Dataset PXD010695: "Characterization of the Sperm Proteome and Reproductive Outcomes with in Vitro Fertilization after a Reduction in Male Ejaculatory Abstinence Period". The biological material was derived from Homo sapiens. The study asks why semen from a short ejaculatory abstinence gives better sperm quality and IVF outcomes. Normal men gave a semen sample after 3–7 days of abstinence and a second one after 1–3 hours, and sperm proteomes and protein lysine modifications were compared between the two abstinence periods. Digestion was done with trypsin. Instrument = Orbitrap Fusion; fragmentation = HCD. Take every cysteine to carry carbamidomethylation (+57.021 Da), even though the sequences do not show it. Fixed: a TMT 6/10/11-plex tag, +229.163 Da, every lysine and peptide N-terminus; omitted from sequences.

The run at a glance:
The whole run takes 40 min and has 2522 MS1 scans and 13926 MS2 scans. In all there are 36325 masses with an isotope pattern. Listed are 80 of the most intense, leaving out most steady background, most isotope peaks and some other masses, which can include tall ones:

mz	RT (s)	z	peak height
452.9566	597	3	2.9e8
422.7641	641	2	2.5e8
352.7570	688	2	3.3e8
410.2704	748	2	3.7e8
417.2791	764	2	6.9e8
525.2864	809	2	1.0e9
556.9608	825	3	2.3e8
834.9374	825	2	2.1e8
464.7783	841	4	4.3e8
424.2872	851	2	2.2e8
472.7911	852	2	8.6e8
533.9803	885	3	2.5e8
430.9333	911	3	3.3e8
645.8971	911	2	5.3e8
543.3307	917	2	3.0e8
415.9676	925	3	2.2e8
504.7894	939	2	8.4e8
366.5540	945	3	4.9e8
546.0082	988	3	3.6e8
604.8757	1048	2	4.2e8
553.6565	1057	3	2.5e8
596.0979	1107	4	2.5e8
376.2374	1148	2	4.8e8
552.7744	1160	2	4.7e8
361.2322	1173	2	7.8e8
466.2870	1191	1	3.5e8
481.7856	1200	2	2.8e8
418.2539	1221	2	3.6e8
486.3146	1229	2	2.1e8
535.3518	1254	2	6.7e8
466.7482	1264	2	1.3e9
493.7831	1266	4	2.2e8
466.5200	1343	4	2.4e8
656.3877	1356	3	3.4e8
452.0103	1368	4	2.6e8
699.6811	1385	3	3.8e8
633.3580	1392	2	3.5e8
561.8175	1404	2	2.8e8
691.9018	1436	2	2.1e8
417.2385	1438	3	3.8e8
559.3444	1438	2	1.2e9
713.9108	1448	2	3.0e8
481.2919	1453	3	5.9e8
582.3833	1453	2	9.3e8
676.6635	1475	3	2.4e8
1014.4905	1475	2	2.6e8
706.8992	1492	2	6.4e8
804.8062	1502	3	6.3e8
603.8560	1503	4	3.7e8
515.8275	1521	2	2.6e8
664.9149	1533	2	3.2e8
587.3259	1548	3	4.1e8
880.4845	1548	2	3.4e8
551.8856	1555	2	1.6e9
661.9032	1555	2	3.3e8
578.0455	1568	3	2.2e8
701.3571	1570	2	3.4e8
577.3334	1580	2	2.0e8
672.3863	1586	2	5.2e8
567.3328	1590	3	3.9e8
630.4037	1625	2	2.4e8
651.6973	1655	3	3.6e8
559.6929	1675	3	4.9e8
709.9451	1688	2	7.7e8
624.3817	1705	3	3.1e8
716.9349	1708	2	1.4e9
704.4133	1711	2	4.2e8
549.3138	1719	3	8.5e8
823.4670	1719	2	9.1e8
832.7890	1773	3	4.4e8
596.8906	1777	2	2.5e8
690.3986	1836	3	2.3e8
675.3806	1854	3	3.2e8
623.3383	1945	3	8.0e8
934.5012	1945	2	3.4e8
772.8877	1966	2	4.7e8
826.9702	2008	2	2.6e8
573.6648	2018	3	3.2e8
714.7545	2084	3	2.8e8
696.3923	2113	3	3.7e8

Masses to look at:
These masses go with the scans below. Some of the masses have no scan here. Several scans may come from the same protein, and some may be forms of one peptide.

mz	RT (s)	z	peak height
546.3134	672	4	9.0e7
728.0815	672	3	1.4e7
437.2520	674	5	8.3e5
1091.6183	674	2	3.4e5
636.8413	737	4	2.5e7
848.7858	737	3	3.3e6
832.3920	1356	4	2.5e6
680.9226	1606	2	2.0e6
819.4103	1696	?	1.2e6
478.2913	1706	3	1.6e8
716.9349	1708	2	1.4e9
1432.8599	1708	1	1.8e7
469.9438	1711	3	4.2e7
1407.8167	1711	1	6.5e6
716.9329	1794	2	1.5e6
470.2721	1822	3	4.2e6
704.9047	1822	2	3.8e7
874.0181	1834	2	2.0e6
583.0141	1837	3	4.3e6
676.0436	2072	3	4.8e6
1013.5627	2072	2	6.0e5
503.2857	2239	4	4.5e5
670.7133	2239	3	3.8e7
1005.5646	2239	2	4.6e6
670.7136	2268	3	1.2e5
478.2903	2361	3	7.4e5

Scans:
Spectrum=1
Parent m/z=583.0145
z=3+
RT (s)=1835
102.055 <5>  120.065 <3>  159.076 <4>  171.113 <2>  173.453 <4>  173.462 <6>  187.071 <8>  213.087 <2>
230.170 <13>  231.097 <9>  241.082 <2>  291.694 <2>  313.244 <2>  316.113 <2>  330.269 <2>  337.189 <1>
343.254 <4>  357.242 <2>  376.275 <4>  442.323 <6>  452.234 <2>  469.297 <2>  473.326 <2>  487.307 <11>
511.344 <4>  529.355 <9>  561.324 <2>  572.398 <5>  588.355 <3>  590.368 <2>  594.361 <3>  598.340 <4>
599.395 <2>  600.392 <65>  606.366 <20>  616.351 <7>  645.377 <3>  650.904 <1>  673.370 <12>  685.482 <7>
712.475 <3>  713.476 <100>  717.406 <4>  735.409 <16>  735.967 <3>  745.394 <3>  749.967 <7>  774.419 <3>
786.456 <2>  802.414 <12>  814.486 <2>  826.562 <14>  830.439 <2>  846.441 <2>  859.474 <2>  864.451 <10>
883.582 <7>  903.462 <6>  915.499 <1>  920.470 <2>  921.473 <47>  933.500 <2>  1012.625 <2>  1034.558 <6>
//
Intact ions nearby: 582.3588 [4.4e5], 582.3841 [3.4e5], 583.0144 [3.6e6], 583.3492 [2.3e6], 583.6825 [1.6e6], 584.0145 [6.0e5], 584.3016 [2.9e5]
Proposed sequence: LVSALIGEEKET, confident, 99%
From: A-kinase anchor protein 4 (AKAP4, Q5JQC9)
Fragment assignments: 713.476 [b5+] | 600.392 [b4+] | 921.473 [y6+] | 606.366 [y3+] | 735.409 [y4+] | 826.562 [b6+] | 230.170 [whole tag] | 673.370 [internal GEEK] | 487.307 [internal EK] | 864.451 [y5+] | 529.355 [b3+] | 231.097 [y2-H2O+] | 187.071 [internal GE] | 883.582 [b7+] | 616.351 [internal EEK] | 749.967 [b10++] | 685.482 [a5+] | 903.462 [y6-H2O+] | 1034.558 [y7+] | 442.323 [b2+] | 102.055 [y1-H2O+] | 572.398 [a4+] | 343.254 [b1+] | 511.344 [b3-H2O+] | 159.076 [internal SA] | 598.340 [internal EEK-H2O] | 120.065 [y1+] | 588.355 [y3-H2O+] | 745.394 [internal EEKE] | 846.441 [y5-H2O+] | 1012.625 [b8+] | 452.234 [y6-H2O++] | 814.486 [b11++] | 171.113 [internal IG] | 469.297 [internal EK-H2O] | 316.113 [internal GEE]

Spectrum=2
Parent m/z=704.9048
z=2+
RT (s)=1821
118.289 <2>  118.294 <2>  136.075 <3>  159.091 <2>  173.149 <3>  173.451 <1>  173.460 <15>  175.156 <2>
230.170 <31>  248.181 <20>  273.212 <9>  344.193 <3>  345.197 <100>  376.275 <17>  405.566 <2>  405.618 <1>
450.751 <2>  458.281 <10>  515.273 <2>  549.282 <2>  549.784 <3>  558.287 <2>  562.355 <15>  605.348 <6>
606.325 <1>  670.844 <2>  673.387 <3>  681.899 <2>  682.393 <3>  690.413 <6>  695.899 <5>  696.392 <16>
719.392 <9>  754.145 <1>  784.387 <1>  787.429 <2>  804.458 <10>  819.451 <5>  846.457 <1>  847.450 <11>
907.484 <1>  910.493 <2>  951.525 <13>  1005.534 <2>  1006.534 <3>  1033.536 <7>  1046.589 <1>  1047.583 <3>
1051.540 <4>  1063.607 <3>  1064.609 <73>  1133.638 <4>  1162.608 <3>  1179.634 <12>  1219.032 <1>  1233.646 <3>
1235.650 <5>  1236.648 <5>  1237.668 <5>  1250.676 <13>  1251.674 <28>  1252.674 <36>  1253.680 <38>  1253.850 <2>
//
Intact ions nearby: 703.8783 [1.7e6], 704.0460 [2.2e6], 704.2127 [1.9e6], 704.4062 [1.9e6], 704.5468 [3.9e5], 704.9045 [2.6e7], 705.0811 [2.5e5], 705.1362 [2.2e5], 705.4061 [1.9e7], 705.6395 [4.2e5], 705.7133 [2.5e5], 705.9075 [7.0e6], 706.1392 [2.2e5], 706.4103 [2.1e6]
Proposed sequence: N[Deamidated]LFNQWK, confident, 99%
From: A-kinase anchor protein 4 (AKAP4, Q5JQC9)
Fragment assignments: 345.197 [b1+] | 1064.609 [y6+] | 230.170 [whole tag] | 376.275 [y1+] | 696.392 [p-NH3++] | 562.355 [y2+] | 951.525 [y5+] | 847.450 [b5+] | 804.458 [y4+] | 458.281 [b2+] | 719.392 [b4+] | 1033.536 [b6+] | 690.413 [y3+] | 605.348 [b3+] | 695.899 [p-H2O++] | 819.451 [a5+] | 1047.583 [y6-NH3+] | 673.387 [y3-NH3+] | 787.429 [y4-NH3+] | 1005.534 [a6+] | 159.091 [W immonium]

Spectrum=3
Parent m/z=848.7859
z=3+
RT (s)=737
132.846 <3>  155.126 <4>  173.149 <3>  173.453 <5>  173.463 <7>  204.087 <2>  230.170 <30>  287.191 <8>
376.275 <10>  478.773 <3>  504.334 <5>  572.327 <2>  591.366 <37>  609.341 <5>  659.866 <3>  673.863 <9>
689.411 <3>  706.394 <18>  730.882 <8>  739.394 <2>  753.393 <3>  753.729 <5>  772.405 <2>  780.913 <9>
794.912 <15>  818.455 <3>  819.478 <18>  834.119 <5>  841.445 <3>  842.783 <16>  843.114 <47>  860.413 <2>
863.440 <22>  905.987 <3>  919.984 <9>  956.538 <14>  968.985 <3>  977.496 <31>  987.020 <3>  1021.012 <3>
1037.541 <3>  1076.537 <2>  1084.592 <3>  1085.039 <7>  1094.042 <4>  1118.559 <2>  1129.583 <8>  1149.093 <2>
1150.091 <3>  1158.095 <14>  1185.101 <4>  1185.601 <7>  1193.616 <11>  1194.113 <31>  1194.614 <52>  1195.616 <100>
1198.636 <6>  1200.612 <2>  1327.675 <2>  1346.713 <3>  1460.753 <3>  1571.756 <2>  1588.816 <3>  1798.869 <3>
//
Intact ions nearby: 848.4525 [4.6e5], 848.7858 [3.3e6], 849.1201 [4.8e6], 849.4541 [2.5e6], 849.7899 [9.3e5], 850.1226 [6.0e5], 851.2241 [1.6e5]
Proposed sequence: GPSTCQKENQHLDSQK, confident, 99%
From: A-kinase anchor protein 4 (AKAP4, Q5JQC9)
Fragment assignments: 843.114 [p-NH3+++] | 591.366 [y3+] | 977.496 [b13++] | 230.170 [whole tag] | 863.440 [b11++] | 706.394 [y4+] | 819.478 [y5+] | 842.783 [p-H2O+++] | 794.912 [b10++] | 956.538 [y6+] | 376.275 [y1+] | 919.984 [b12++] | 673.863 [b8++] | 287.191 [b1+] | 730.882 [b9++] | 1129.583 [y15++] | 1085.039 [b15++] | 1198.636 [y8+] | 504.334 [y2+] | 753.729 [y15+++ 13C] | 609.341 [b7++] | 1021.012 [b14++] | 478.773 [y6++] | 1460.753 [b9+] | 753.393 [y15+++] | 1037.541 [y13++] | 1346.713 [b8+] | 968.985 [b13-NH3++] | 987.020 [y12++] | 1084.592 [y7+] | 1588.816 [b10+] | 860.413 [b6+] | 1327.675 [y9+] | 572.327 [b4+] | 1076.537 [b15-NH3++]

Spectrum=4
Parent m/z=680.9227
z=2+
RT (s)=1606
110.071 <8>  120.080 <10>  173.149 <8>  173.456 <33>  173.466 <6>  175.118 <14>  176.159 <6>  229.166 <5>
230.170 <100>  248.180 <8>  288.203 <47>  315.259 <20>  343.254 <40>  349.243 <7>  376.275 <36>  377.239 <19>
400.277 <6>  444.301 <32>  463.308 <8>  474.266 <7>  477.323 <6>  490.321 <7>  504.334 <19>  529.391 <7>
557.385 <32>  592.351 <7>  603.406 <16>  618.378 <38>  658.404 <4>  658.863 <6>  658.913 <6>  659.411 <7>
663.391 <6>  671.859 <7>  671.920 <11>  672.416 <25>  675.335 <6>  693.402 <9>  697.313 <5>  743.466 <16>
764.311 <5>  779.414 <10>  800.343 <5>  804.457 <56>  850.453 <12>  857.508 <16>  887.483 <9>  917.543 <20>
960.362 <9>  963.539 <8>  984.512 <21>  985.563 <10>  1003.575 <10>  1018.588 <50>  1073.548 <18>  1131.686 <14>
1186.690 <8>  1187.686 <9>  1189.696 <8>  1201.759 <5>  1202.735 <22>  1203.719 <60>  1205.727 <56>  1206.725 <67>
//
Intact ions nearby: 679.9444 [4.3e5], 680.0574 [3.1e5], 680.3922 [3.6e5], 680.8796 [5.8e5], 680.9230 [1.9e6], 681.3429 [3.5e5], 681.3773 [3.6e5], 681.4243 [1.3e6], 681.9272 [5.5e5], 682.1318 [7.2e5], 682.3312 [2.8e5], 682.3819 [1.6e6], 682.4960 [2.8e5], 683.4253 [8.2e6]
Proposed sequence: LTIWNQK, confident, 99%
From: A-kinase anchor protein 4 (AKAP4, Q5JQC9)
Fragment assignments: 230.170 [whole tag] | 804.457 [y4+] | 1018.588 [y6+] | 343.254 [b1+] | 618.378 [y3+] | 376.275 [y1+] | 444.301 [b2+] | 557.385 [b3+] | 315.259 [a1+] | 917.543 [y5+] | 504.334 [y2+] | 743.466 [b4+] | 857.508 [b5+] | 671.920 [p-H2O++] | 985.563 [b6+] | 529.391 [a3+]

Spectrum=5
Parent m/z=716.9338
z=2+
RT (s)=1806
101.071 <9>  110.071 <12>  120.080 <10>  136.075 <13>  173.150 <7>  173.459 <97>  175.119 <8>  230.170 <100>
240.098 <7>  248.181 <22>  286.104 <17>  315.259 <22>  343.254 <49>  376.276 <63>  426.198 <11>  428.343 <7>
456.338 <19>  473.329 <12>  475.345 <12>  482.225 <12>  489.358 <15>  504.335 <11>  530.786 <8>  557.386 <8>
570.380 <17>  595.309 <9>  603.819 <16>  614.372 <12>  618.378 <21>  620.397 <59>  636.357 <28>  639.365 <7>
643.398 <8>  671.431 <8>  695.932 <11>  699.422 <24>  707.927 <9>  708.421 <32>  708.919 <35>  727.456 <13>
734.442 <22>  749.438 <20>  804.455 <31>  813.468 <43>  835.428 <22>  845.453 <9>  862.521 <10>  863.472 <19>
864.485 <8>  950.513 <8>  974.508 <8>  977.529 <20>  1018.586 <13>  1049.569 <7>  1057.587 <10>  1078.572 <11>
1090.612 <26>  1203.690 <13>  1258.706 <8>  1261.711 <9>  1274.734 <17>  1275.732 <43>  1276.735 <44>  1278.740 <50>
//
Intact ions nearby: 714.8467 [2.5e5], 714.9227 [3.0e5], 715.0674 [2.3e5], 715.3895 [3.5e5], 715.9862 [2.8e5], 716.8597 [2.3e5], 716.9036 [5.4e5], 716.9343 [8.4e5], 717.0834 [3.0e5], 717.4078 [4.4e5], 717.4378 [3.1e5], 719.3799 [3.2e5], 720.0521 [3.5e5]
Proposed sequence: LLNENPFK, confident, 99%
From: A-kinase anchor protein 4 (AKAP4, Q5JQC9)
Fragment assignments: 230.170 [whole tag] | 376.276 [y1+] | 620.397 [y3+] | 343.254 [b1+] | 813.468 [b5+] | 708.919 [p-NH3++ 13C] | 708.421 [p-NH3++] | 1090.612 [y7+] | 699.422 [b4+] | 315.259 [a1+] | 734.442 [y4+] | 977.529 [y6+] | 456.338 [b2+] | 570.380 [b3+] | 1057.587 [b7+] | 120.080 [F immonium] | 707.927 [p-H2O++] | 671.431 [a4+] | 428.343 [a2+]

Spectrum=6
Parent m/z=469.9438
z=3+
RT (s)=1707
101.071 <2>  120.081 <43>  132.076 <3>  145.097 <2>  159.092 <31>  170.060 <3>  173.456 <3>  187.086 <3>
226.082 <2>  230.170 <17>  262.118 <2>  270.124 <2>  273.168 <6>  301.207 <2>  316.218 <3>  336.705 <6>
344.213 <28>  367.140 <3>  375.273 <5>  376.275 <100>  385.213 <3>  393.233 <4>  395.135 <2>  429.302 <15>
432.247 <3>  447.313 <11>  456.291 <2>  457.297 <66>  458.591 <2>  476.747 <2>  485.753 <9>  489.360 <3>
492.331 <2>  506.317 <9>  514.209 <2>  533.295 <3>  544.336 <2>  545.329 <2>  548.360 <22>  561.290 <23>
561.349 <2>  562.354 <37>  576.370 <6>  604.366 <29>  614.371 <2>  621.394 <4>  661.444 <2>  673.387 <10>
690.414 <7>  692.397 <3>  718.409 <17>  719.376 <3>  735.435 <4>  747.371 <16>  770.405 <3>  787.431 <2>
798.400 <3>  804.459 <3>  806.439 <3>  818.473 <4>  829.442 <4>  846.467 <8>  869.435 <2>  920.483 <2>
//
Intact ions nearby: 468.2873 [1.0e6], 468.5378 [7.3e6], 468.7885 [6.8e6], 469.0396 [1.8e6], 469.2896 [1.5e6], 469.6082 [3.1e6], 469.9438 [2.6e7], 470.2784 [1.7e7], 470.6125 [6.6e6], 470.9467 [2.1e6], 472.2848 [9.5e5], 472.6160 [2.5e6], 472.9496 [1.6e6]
Compared with scan 2, this peptide measures about 0.99 Da lighter. Recurring here: that scan's y1+, y2+, y3+ and y4+. Shifted by that mass: that scan's b1+ to 344.213, b2+ to 457.297, b3+ to 604.366, b4+ to 718.409, b5+ to 846.467.
Proposed sequence: NLFNQWK, confident, 99%
From: A-kinase anchor protein 4 (AKAP4, Q5JQC9)
Fragment assignments: 376.275 [y1+] | 457.297 [b2+] | 120.081 [F immonium] | 562.354 [y2+] | 159.092 [W immonium] | 604.366 [b3+] | 344.213 [b1+] | 718.409 [b4+] | 230.170 [whole tag] | 429.302 [a2+] | 673.387 [y3-NH3+] | 846.467 [b5+] | 690.414 [y3+] | 273.168 [y2-NH3++] | 576.370 [a3+] | 829.442 [b5-NH3+] | 818.473 [a5+] | 316.218 [a1+] | 804.459 [y4+] | 787.431 [y4-NH3+] | 262.118 [internal FN] | 545.329 [y2-NH3+] | 101.071 [Q immonium]

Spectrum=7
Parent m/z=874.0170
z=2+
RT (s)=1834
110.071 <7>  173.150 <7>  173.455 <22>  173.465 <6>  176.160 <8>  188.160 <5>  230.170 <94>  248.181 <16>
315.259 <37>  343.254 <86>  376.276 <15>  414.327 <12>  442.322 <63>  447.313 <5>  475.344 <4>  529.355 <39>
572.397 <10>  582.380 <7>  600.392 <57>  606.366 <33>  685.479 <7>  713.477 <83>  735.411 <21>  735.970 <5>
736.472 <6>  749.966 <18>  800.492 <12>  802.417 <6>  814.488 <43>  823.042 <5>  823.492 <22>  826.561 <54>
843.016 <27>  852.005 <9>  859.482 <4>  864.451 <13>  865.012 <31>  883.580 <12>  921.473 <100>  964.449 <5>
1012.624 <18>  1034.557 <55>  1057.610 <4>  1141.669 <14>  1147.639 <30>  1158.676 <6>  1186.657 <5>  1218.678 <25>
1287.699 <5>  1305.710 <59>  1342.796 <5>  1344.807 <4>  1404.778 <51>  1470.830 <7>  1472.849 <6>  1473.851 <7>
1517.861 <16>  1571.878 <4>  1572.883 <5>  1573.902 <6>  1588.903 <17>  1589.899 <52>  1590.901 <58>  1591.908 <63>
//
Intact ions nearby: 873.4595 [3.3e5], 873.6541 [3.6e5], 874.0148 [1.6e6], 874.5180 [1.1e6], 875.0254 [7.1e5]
Same neutral mass as scan 1, at another charge and at about the same time. The peaks in common include scan 1's b8+, b10++, b11++, y3+, y4+, y5+, y6+ and y7+.
Proposed sequence: LVSALIGEEKET, confident, 99%
From: A-kinase anchor protein 4 (AKAP4, Q5JQC9)
Fragment assignments: 921.473 [y6+] | 230.170 [whole tag] | 343.254 [b1+] | 713.477 [b5+] | 442.322 [b2+] | 1305.710 [y10+] | 600.392 [b4+] | 1034.557 [y7+] | 826.561 [b6+] | 1404.778 [y11+] | 814.488 [b11++] | 529.355 [b3+] | 315.259 [a1+] | 606.366 [y3+] | 865.012 [p-H2O++] | 1147.639 [y8+] | 1218.678 [y9+] | 735.411 [y4+] | 749.966 [b10++] | 1012.624 [b8+] | 1141.669 [b9+] | 864.451 [y5+] | 883.580 [b7+] | 414.327 [a2+] | 572.397 [a4+] | 685.479 [a5+] | 582.380 [b4-H2O+] | 1287.699 [y10-H2O+]

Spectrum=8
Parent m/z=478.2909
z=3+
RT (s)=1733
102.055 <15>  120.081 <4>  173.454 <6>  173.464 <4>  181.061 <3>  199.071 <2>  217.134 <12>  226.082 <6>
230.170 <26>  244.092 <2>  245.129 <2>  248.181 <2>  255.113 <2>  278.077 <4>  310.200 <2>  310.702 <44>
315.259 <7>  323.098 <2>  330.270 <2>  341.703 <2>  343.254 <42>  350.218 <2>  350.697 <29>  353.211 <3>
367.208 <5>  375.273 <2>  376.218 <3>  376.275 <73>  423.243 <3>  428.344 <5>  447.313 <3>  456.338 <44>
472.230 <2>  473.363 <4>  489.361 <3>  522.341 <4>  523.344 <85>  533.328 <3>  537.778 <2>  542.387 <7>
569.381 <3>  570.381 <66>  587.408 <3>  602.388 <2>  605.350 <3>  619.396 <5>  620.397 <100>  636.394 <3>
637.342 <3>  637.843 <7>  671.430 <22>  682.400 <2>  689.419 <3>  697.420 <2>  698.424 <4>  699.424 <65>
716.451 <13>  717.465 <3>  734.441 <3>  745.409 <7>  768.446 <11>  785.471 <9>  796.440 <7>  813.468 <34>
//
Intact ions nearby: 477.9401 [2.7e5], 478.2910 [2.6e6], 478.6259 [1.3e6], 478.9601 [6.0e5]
The same neutral mass as scan 5, at another charge. Shared peaks include that scan's b1+, b2+, b3+, b4+, b5+, y1+, y3+ and y4+.
Proposed sequence: LLNENPFK, confident, 99%
From: A-kinase anchor protein 4 (AKAP4, Q5JQC9)
Fragment assignments: 620.397 [y3+] | 523.344 [y2+] | 376.275 [y1+] | 570.381 [b3+] | 699.424 [b4+] | 310.702 [y3++] | 456.338 [b2+] | 343.254 [b1+] | 813.468 [b5+] | 230.170 [whole tag] | 671.430 [a4+] | 102.055 [E immonium] | 217.134 [internal PF-CO] | 785.471 [a5+] | 315.259 [a1+] | 796.440 [b5-NH3+] | 542.387 [a3+] | 226.082 [internal NE-H2O] | 428.344 [a2+] | 120.081 [F immonium] | 734.441 [y4+] | 423.243 [y5-H2O++] | 244.092 [internal NE] | 682.400 [b4-NH3+] | 602.388 [y3-H2O+] | 245.129 [internal PF]

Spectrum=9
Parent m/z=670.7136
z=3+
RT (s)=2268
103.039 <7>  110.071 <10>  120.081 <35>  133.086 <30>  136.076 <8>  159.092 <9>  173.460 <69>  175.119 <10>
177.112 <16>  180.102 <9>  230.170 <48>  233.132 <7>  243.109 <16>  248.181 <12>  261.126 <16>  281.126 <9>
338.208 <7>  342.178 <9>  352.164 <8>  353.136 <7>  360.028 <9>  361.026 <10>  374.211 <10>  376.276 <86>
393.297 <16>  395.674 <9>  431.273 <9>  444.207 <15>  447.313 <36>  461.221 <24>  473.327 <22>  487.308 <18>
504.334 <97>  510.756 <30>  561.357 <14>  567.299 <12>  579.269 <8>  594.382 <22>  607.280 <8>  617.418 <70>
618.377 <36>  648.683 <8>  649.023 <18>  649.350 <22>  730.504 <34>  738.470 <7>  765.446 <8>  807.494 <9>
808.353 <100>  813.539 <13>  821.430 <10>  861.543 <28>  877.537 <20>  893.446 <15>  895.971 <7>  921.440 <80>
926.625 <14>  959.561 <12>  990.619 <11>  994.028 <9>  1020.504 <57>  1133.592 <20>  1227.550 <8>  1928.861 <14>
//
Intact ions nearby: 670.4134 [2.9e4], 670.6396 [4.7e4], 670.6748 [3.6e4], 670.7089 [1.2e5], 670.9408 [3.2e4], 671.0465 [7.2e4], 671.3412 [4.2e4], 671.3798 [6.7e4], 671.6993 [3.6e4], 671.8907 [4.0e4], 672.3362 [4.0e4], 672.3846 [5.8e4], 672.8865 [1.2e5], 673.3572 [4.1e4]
Proposed sequence: MDMSNIVLM[Oxidation]LIQK, confident, 99%
From: A-kinase anchor protein 4 (AKAP4, Q5JQC9)
Fragment assignments: 808.353 [b5+] | 504.334 [y2+] | 376.276 [y1+] | 921.440 [b6+] | 617.418 [y3+] | 1020.504 [b7+] | 230.170 [whole tag] | 730.504 [y4+] | 877.537 [y5+] | 1133.592 [b8+] | 487.308 [y2-NH3+] | 261.126 [internal LM[Oxidation]] | 893.446 [a6+] | 926.625 [y6-CH4SO+] | 813.539 [y5-CH4SO+] | 990.619 [y6+] | 374.211 [internal LM[Oxidation]L] | 607.280 [b3+] | 233.132 [internal LM[Oxidation]-CO]

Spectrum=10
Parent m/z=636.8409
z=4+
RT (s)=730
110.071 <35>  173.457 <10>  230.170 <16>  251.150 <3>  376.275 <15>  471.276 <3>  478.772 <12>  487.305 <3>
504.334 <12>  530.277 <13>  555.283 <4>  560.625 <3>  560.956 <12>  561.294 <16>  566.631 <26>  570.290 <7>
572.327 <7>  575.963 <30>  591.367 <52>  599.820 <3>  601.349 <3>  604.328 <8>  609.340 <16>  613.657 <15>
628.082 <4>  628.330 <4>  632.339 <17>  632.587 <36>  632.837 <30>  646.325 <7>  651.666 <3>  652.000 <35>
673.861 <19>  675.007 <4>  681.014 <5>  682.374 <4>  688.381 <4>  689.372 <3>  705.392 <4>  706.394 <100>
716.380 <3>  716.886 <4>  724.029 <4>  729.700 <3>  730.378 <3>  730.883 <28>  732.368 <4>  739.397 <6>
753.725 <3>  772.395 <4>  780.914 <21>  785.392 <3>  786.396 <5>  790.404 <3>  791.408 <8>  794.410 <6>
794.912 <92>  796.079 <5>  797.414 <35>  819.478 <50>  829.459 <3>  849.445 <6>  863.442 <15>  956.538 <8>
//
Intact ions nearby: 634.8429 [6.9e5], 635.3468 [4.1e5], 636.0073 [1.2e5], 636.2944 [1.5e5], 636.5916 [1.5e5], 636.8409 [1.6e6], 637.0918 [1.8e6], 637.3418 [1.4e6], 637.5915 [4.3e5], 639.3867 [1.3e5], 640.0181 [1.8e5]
The same neutral mass as scan 3, in a different charge state and at about the same time. Shared peaks include scan 3's b11++, y1+, y2+, y3+, y4+, y5+, y6+ and y6++.
Proposed sequence: GPSTCQKENQHLDSQK, confident, 99%
From: A-kinase anchor protein 4 (AKAP4, Q5JQC9)
Fragment assignments: 706.394 [y4+] | 794.912 [b10++] | 591.367 [y3+] | 819.478 [y5+] | 632.587 [p-NH3++++] | 110.071 [H immonium] | 652.000 [b13+++] | 632.837 [p-NH3++++ 13C] | 575.963 [b11+++] | 730.883 [b9++] | 673.861 [b8++] | 632.339 [p-H2O++++] | 230.170 [whole tag] | 609.340 [b7++] | 863.442 [b11++] | 376.275 [y1+] | 613.657 [b12+++] | 478.772 [y6++] | 504.334 [y2+] | 956.538 [y6+] | 572.327 [b4+] | 786.396 [b10-NH3++] | 681.014 [b14+++] | 688.381 [y4-H2O+] | 471.276 [b3+] | 487.305 [y2-NH3+] | 689.372 [y4-NH3+] | 599.820 [y8++] | 601.349 [internal KEN] | 251.150 [internal HL]

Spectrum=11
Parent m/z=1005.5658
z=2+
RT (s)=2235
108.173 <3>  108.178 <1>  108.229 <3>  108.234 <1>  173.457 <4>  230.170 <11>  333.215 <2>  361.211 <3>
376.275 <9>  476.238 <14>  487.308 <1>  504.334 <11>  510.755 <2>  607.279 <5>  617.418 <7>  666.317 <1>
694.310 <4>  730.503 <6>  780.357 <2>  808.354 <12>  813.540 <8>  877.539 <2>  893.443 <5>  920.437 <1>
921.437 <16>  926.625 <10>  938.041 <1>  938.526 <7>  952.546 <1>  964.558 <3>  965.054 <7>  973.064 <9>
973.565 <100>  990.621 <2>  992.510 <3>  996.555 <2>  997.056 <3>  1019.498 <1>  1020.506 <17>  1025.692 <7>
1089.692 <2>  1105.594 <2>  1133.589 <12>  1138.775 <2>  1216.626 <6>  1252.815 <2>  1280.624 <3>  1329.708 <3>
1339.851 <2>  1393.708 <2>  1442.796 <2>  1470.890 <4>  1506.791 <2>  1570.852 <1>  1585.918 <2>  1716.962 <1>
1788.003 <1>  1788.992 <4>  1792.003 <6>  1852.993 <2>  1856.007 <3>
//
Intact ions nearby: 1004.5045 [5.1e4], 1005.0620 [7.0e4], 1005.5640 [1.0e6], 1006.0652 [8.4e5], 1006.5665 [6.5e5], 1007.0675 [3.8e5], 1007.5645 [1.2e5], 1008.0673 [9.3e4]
The same neutral mass as scan 9, in a different charge state. Shared peaks include scan 9's b7+, b8+, y1+, y2+, y3+, y4+, y5+ and y6+.
Proposed sequence: MDMSNIVLM[Oxidation]LIQK, confident, 99%
From: A-kinase anchor protein 4 (AKAP4, Q5JQC9)
Fragment assignments: 973.565 [p-CH4SO++] | 1020.506 [b7+] | 921.437 [b6+] | 476.238 [b2+] | 808.354 [b5+] | 1133.589 [b8+] | 504.334 [y2+] | 230.170 [whole tag] | 926.625 [y6-CH4SO+] | 376.275 [y1+] | 813.540 [y5-CH4SO+] | 1025.692 [y7-CH4SO+] | 617.418 [y3+] | 730.503 [y4+] | 1216.626 [b9-CH4SO+] | 893.443 [a6+] | 607.279 [b3+] | 694.310 [b4+] | 1470.890 [y11-CH4SO+] | 1329.708 [b10-CH4SO+] | 997.056 [p-NH3++] | 361.211 [b1+] | 992.510 [a7+] | 1280.624 [b9+] | 1442.796 [b11-CH4SO+] | 1393.708 [b10+] | 1138.775 [y8-CH4SO+] | 1339.851 [y10-CH4SO+] | 780.357 [a5+] | 1585.918 [y12-CH4SO+] | 990.621 [y6+] | 1089.692 [y7+] | 877.539 [y5+] | 1252.815 [y9-CH4SO+] | 996.555 [p-H2O++] | 333.215 [a1+] | 1506.791 [b11+] | 1105.594 [a8+] | 487.308 [y2-NH3+] | 1570.852 [b12-CH4SO+] | 666.317 [a4+]

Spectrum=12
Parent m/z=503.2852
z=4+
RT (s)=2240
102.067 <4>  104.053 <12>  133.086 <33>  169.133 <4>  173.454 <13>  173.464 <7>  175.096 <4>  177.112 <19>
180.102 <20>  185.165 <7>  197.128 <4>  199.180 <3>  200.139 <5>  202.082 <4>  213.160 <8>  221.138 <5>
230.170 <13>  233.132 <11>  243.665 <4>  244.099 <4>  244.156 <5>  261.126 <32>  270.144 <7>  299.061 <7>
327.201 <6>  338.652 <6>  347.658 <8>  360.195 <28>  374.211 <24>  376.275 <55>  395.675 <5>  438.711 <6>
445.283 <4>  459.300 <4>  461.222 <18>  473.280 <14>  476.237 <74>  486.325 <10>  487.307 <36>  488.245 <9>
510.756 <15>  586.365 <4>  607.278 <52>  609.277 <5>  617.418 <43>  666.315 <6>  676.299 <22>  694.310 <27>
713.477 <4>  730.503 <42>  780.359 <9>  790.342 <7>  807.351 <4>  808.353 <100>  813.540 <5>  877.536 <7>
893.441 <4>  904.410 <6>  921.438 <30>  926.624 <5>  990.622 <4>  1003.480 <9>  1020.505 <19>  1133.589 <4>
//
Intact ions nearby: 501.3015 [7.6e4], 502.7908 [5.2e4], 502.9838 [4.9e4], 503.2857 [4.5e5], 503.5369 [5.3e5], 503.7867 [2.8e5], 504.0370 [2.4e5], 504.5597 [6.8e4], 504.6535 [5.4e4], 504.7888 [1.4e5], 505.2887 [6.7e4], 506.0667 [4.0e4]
Same neutral mass as scan 11, at another charge and at about the same time. Shared peaks include that scan's b6+, b7+, b8+, y1+, y3+, y4+, y5+ and y6+.
Proposed sequence: MDMSNIVLM[Oxidation]LIQK, confident, 99%
From: A-kinase anchor protein 4 (AKAP4, Q5JQC9)
Fragment assignments: 808.353 [b5+] | 476.237 [b2+] | 376.275 [y1+] | 607.278 [b3+] | 617.418 [y3+] | 730.503 [y4+] | 487.307 [y2-NH3+] | 261.126 [internal LM[Oxidation]] | 921.438 [b6+] | 360.195 [internal VLM[Oxidation]] | 694.310 [b4+] | 374.211 [internal LM[Oxidation]L] | 676.299 [b4-H2O+] | 1020.505 [b7+] | 473.280 [internal IVLM[Oxidation]] | 230.170 [whole tag] | 104.053 [M immonium] | 233.132 [internal LM[Oxidation]-CO] | 486.325 [y2-H2O+] | 780.359 [a5+] | 1003.480 [b7-NH3+] | 213.160 [internal IV] | 790.342 [b5-H2O+] | 877.536 [y5+] | 185.165 [internal IV-CO] | 904.410 [b6-NH3+] | 327.201 [internal NIV] | 666.315 [a4+] | 244.156 [y2-NH3++] | 926.624 [y6-CH4SO+] | 813.540 [y5-CH4SO+] | 202.082 [internal SN] | 713.477 [y4-NH3+] | 893.441 [a6+] | 990.622 [y6+] | 1133.589 [b8+]

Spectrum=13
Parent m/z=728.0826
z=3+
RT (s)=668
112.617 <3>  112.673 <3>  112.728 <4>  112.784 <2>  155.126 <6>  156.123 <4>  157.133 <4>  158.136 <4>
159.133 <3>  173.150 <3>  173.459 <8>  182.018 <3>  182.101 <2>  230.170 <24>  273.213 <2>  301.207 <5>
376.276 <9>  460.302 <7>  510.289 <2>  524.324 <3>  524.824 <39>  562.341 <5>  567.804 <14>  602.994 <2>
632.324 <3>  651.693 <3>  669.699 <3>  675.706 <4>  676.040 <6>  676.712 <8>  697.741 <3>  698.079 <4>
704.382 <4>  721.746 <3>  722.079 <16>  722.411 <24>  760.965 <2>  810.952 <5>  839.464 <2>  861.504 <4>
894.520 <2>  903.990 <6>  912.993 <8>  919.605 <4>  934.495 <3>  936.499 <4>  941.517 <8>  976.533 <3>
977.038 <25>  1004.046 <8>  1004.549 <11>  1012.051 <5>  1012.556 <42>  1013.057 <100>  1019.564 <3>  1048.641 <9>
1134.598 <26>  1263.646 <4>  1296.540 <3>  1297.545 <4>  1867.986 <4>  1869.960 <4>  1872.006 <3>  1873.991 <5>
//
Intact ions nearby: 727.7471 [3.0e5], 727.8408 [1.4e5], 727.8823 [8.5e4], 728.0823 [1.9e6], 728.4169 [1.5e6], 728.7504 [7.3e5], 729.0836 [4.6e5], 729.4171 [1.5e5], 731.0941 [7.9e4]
Proposed sequence: ACSNKDEKGEK, confident, 99%
From: A-kinase anchor protein 4 (AKAP4, Q5JQC9)
Fragment assignments: 524.824 [y5++] | 1134.598 [b6+] | 722.411 [p-NH3+++] | 230.170 [whole tag] | 722.079 [p-H2O+++] | 567.804 [b6++] | 1048.641 [y5+] | 376.276 [y1+] | 941.517 [y10++] | 460.302 [y4++] | 903.990 [b10++] | 562.341 [y3+] | 810.952 [b8++] | 301.207 [b1+] | 1263.646 [b7+] | 861.504 [y9++] | 919.605 [y4+] | 1019.564 [b5+] | 632.324 [b7++] | 273.213 [a1+] | 760.965 [y7++] | 510.289 [b5++] | 839.464 [b9++]

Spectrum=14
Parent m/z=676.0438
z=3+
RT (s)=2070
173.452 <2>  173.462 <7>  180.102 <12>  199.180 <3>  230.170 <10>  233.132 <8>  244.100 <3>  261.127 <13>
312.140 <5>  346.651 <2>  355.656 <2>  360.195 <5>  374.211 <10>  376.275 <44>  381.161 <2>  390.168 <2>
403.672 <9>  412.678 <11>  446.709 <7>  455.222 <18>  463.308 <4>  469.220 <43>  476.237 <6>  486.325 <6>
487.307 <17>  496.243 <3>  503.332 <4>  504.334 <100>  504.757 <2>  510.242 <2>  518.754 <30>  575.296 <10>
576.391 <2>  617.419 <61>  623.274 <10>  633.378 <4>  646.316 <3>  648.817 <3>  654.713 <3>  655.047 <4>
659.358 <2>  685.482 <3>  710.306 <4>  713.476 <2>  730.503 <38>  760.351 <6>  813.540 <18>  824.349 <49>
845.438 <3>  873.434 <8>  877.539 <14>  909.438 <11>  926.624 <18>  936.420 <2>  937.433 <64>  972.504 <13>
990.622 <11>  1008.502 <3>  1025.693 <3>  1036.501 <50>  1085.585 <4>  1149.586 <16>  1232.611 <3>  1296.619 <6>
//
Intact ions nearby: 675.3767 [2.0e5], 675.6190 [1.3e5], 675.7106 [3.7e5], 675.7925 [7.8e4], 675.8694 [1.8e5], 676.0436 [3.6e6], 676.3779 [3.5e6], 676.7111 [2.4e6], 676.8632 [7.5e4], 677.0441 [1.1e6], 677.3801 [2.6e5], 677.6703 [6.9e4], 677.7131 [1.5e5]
Compared with scan 9, this peptide measures about 15.99 Da heavier. Recurring here: that scan's y1+, y2+, y3+, y4+, y5+ and y6+. Moved by the same mass: that scan's b3+ to 623.274, b5+ to 824.349, b6+ to 937.433, b7+ to 1036.501, b8+ to 1149.586.
Proposed sequence: MDM[Oxidation]SNIVLM[Oxidation]LIQK, fairly confident, 95%
From: A-kinase anchor protein 4 (AKAP4, Q5JQC9)
Fragment assignments: 504.334 [y2+] | 937.433 [b6+] | 617.419 [y3+] | 1036.501 [b7+] | 824.349 [b5+] | 376.275 [y1+] | 730.503 [y4+] | 813.540 [y5-CH4SO+] | 926.624 [y6-CH4SO+] | 487.307 [y2-NH3+] | 1149.586 [b8+] | 877.539 [y5+] | 261.127 [internal LM[Oxidation]] | 972.504 [b7-CH4SO+] | 909.438 [a6+] | 990.622 [y6+] | 623.274 [b3+] | 230.170 [whole tag] | 374.211 [internal LM[Oxidation]L] | 233.132 [internal LM[Oxidation]-CO] | 873.434 [b6-CH4SO+] | 476.237 [b2+] | 760.351 [b5-CH4SO+] | 1296.619 [b9+] | 486.325 [y2-H2O+] | 360.195 [internal VLM[Oxidation]] | 710.306 [b4+] | 655.047 [p-CH4SO+++ 13C] | 1085.585 [b8-CH4SO+] | 654.713 [p-CH4SO+++] | 1008.502 [a7+] | 1025.693 [y7-CH4SO+] | 713.476 [y4-NH3+]

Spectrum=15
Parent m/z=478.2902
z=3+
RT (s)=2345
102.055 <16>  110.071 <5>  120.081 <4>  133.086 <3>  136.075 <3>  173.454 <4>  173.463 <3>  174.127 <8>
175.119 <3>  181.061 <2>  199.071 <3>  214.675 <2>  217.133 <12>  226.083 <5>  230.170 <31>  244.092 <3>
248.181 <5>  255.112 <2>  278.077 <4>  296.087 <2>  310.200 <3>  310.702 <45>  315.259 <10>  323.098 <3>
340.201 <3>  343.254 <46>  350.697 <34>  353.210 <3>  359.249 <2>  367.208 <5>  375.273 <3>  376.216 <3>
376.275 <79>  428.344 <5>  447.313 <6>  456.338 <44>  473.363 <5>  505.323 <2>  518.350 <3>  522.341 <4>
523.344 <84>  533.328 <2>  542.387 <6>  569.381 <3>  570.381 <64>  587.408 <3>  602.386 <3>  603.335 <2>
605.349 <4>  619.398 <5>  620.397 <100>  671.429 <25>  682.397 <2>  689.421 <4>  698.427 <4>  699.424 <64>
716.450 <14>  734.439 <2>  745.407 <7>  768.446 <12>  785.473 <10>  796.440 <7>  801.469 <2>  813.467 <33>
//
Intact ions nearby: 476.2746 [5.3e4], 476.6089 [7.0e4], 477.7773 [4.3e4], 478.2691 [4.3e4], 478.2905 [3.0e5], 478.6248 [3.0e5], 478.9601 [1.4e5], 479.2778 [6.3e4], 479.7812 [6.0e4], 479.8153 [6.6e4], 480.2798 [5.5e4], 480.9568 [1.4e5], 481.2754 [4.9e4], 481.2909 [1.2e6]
Same precursor as scan 8, but 10 min later. Shared peaks include that scan's b3+, b4+, b5+, y1+, y2+, y3+, y3++ and y4+.
Proposed sequence: LLNENPFK, confident, 99%
From: A-kinase anchor protein 4 (AKAP4, Q5JQC9)
Fragment assignments: 620.397 [y3+] | 523.344 [y2+] | 376.275 [y1+] | 570.381 [b3+] | 699.424 [b4+] | 343.254 [b1+] | 310.702 [y3++] | 456.338 [b2+] | 813.467 [b5+] | 230.170 [whole tag] | 671.429 [a4+] | 102.055 [E immonium] | 785.473 [a5+] | 315.259 [a1+] | 796.440 [b5-NH3+] | 542.387 [a3+] | 428.344 [a2+] | 226.083 [internal NE-H2O] | 120.081 [F immonium] | 602.386 [y3-H2O+] | 244.092 [internal NE] | 734.439 [y4+] | 359.249 [y1-NH3+] | 682.397 [b4-NH3+]

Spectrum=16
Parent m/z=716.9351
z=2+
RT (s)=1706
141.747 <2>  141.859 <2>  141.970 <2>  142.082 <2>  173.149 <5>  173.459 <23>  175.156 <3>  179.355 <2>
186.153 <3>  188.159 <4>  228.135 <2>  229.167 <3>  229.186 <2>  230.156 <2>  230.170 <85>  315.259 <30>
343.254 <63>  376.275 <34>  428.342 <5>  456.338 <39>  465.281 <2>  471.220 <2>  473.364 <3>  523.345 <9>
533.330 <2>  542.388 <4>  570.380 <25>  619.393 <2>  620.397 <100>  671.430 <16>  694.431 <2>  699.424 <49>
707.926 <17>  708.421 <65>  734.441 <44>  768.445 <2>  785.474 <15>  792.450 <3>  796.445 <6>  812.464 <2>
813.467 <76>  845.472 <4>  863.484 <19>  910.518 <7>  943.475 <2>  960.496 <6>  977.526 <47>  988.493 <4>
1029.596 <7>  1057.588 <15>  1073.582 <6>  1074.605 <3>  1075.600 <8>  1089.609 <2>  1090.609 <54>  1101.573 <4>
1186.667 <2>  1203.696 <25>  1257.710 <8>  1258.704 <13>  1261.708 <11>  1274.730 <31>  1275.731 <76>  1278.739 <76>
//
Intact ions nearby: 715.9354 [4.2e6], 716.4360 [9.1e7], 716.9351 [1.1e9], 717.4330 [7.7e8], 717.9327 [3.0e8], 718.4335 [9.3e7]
Same precursor as scan 5, but 2 min earlier. Shared peaks include that scan's b4+, b5+, b7+, y1+, y3+, y4+, y6+ and y7+.
Proposed sequence: LLNENPFK, confident, 99%
From: A-kinase anchor protein 4 (AKAP4, Q5JQC9)
Fragment assignments: 620.397 [y3+] | 230.170 [whole tag] | 813.467 [b5+] | 708.421 [p-NH3++] | 343.254 [b1+] | 1090.609 [y7+] | 699.424 [b4+] | 977.526 [y6+] | 734.441 [y4+] | 456.338 [b2+] | 376.275 [y1+] | 315.259 [a1+] | 570.380 [b3+] | 863.484 [y5+] | 707.926 [p-H2O++] | 671.430 [a4+] | 785.474 [a5+] | 1057.588 [b7+] | 523.345 [y2+] | 910.518 [b6+] | 1029.596 [a7+] | 796.445 [b5-NH3+] | 960.496 [y6-NH3+] | 1073.582 [y7-NH3+] | 428.342 [a2+] | 845.472 [y5-H2O+] | 542.388 [a3+] | 228.135 [internal LN] | 471.220 [internal LNEN]

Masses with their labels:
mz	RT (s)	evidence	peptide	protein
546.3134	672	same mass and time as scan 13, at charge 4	ACSNKDEKGEK	AKAP4
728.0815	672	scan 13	ACSNKDEKGEK	AKAP4
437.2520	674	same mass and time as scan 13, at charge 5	ACSNKDEKGEK	AKAP4
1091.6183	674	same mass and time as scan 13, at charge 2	ACSNKDEKGEK	AKAP4
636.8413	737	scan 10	GPSTCQKENQHLDSQK	AKAP4
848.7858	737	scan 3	GPSTCQKENQHLDSQK	AKAP4
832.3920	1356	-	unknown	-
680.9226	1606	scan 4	LTIWNQK	AKAP4
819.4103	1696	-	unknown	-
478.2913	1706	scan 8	LLNENPFK	AKAP4
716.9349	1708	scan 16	LLNENPFK	AKAP4
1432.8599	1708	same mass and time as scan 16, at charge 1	LLNENPFK	AKAP4
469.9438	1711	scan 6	NLFNQWK	AKAP4
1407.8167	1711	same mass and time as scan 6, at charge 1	NLFNQWK	AKAP4
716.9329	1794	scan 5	LLNENPFK	AKAP4
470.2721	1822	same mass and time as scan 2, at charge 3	N[Deamidated]LFNQWK	AKAP4
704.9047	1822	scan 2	N[Deamidated]LFNQWK	AKAP4
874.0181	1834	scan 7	LVSALIGEEKET	AKAP4
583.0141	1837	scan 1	LVSALIGEEKET	AKAP4
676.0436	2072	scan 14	MDM[Oxidation]SNIVLM[Oxidation]LIQK	AKAP4
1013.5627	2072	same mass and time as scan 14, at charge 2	MDM[Oxidation]SNIVLM[Oxidation]LIQK	AKAP4
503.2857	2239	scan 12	MDMSNIVLM[Oxidation]LIQK	AKAP4
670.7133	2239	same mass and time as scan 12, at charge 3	MDMSNIVLM[Oxidation]LIQK	AKAP4
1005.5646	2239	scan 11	MDMSNIVLM[Oxidation]LIQK	AKAP4
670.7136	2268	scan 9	MDMSNIVLM[Oxidation]LIQK	AKAP4
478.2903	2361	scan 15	LLNENPFK	AKAP4

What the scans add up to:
- Scans 1, 2, 3, 4, 5, 6, 7, 8, 9, 10, 11, 12, 13, 14, 15 and 16: 7 peptides of A-kinase anchor protein 4 (AKAP4, Q5JQC9). These scans cover residues 410-416, 430-441, 505-511, 522-532 and 608-644 of its 854 residues.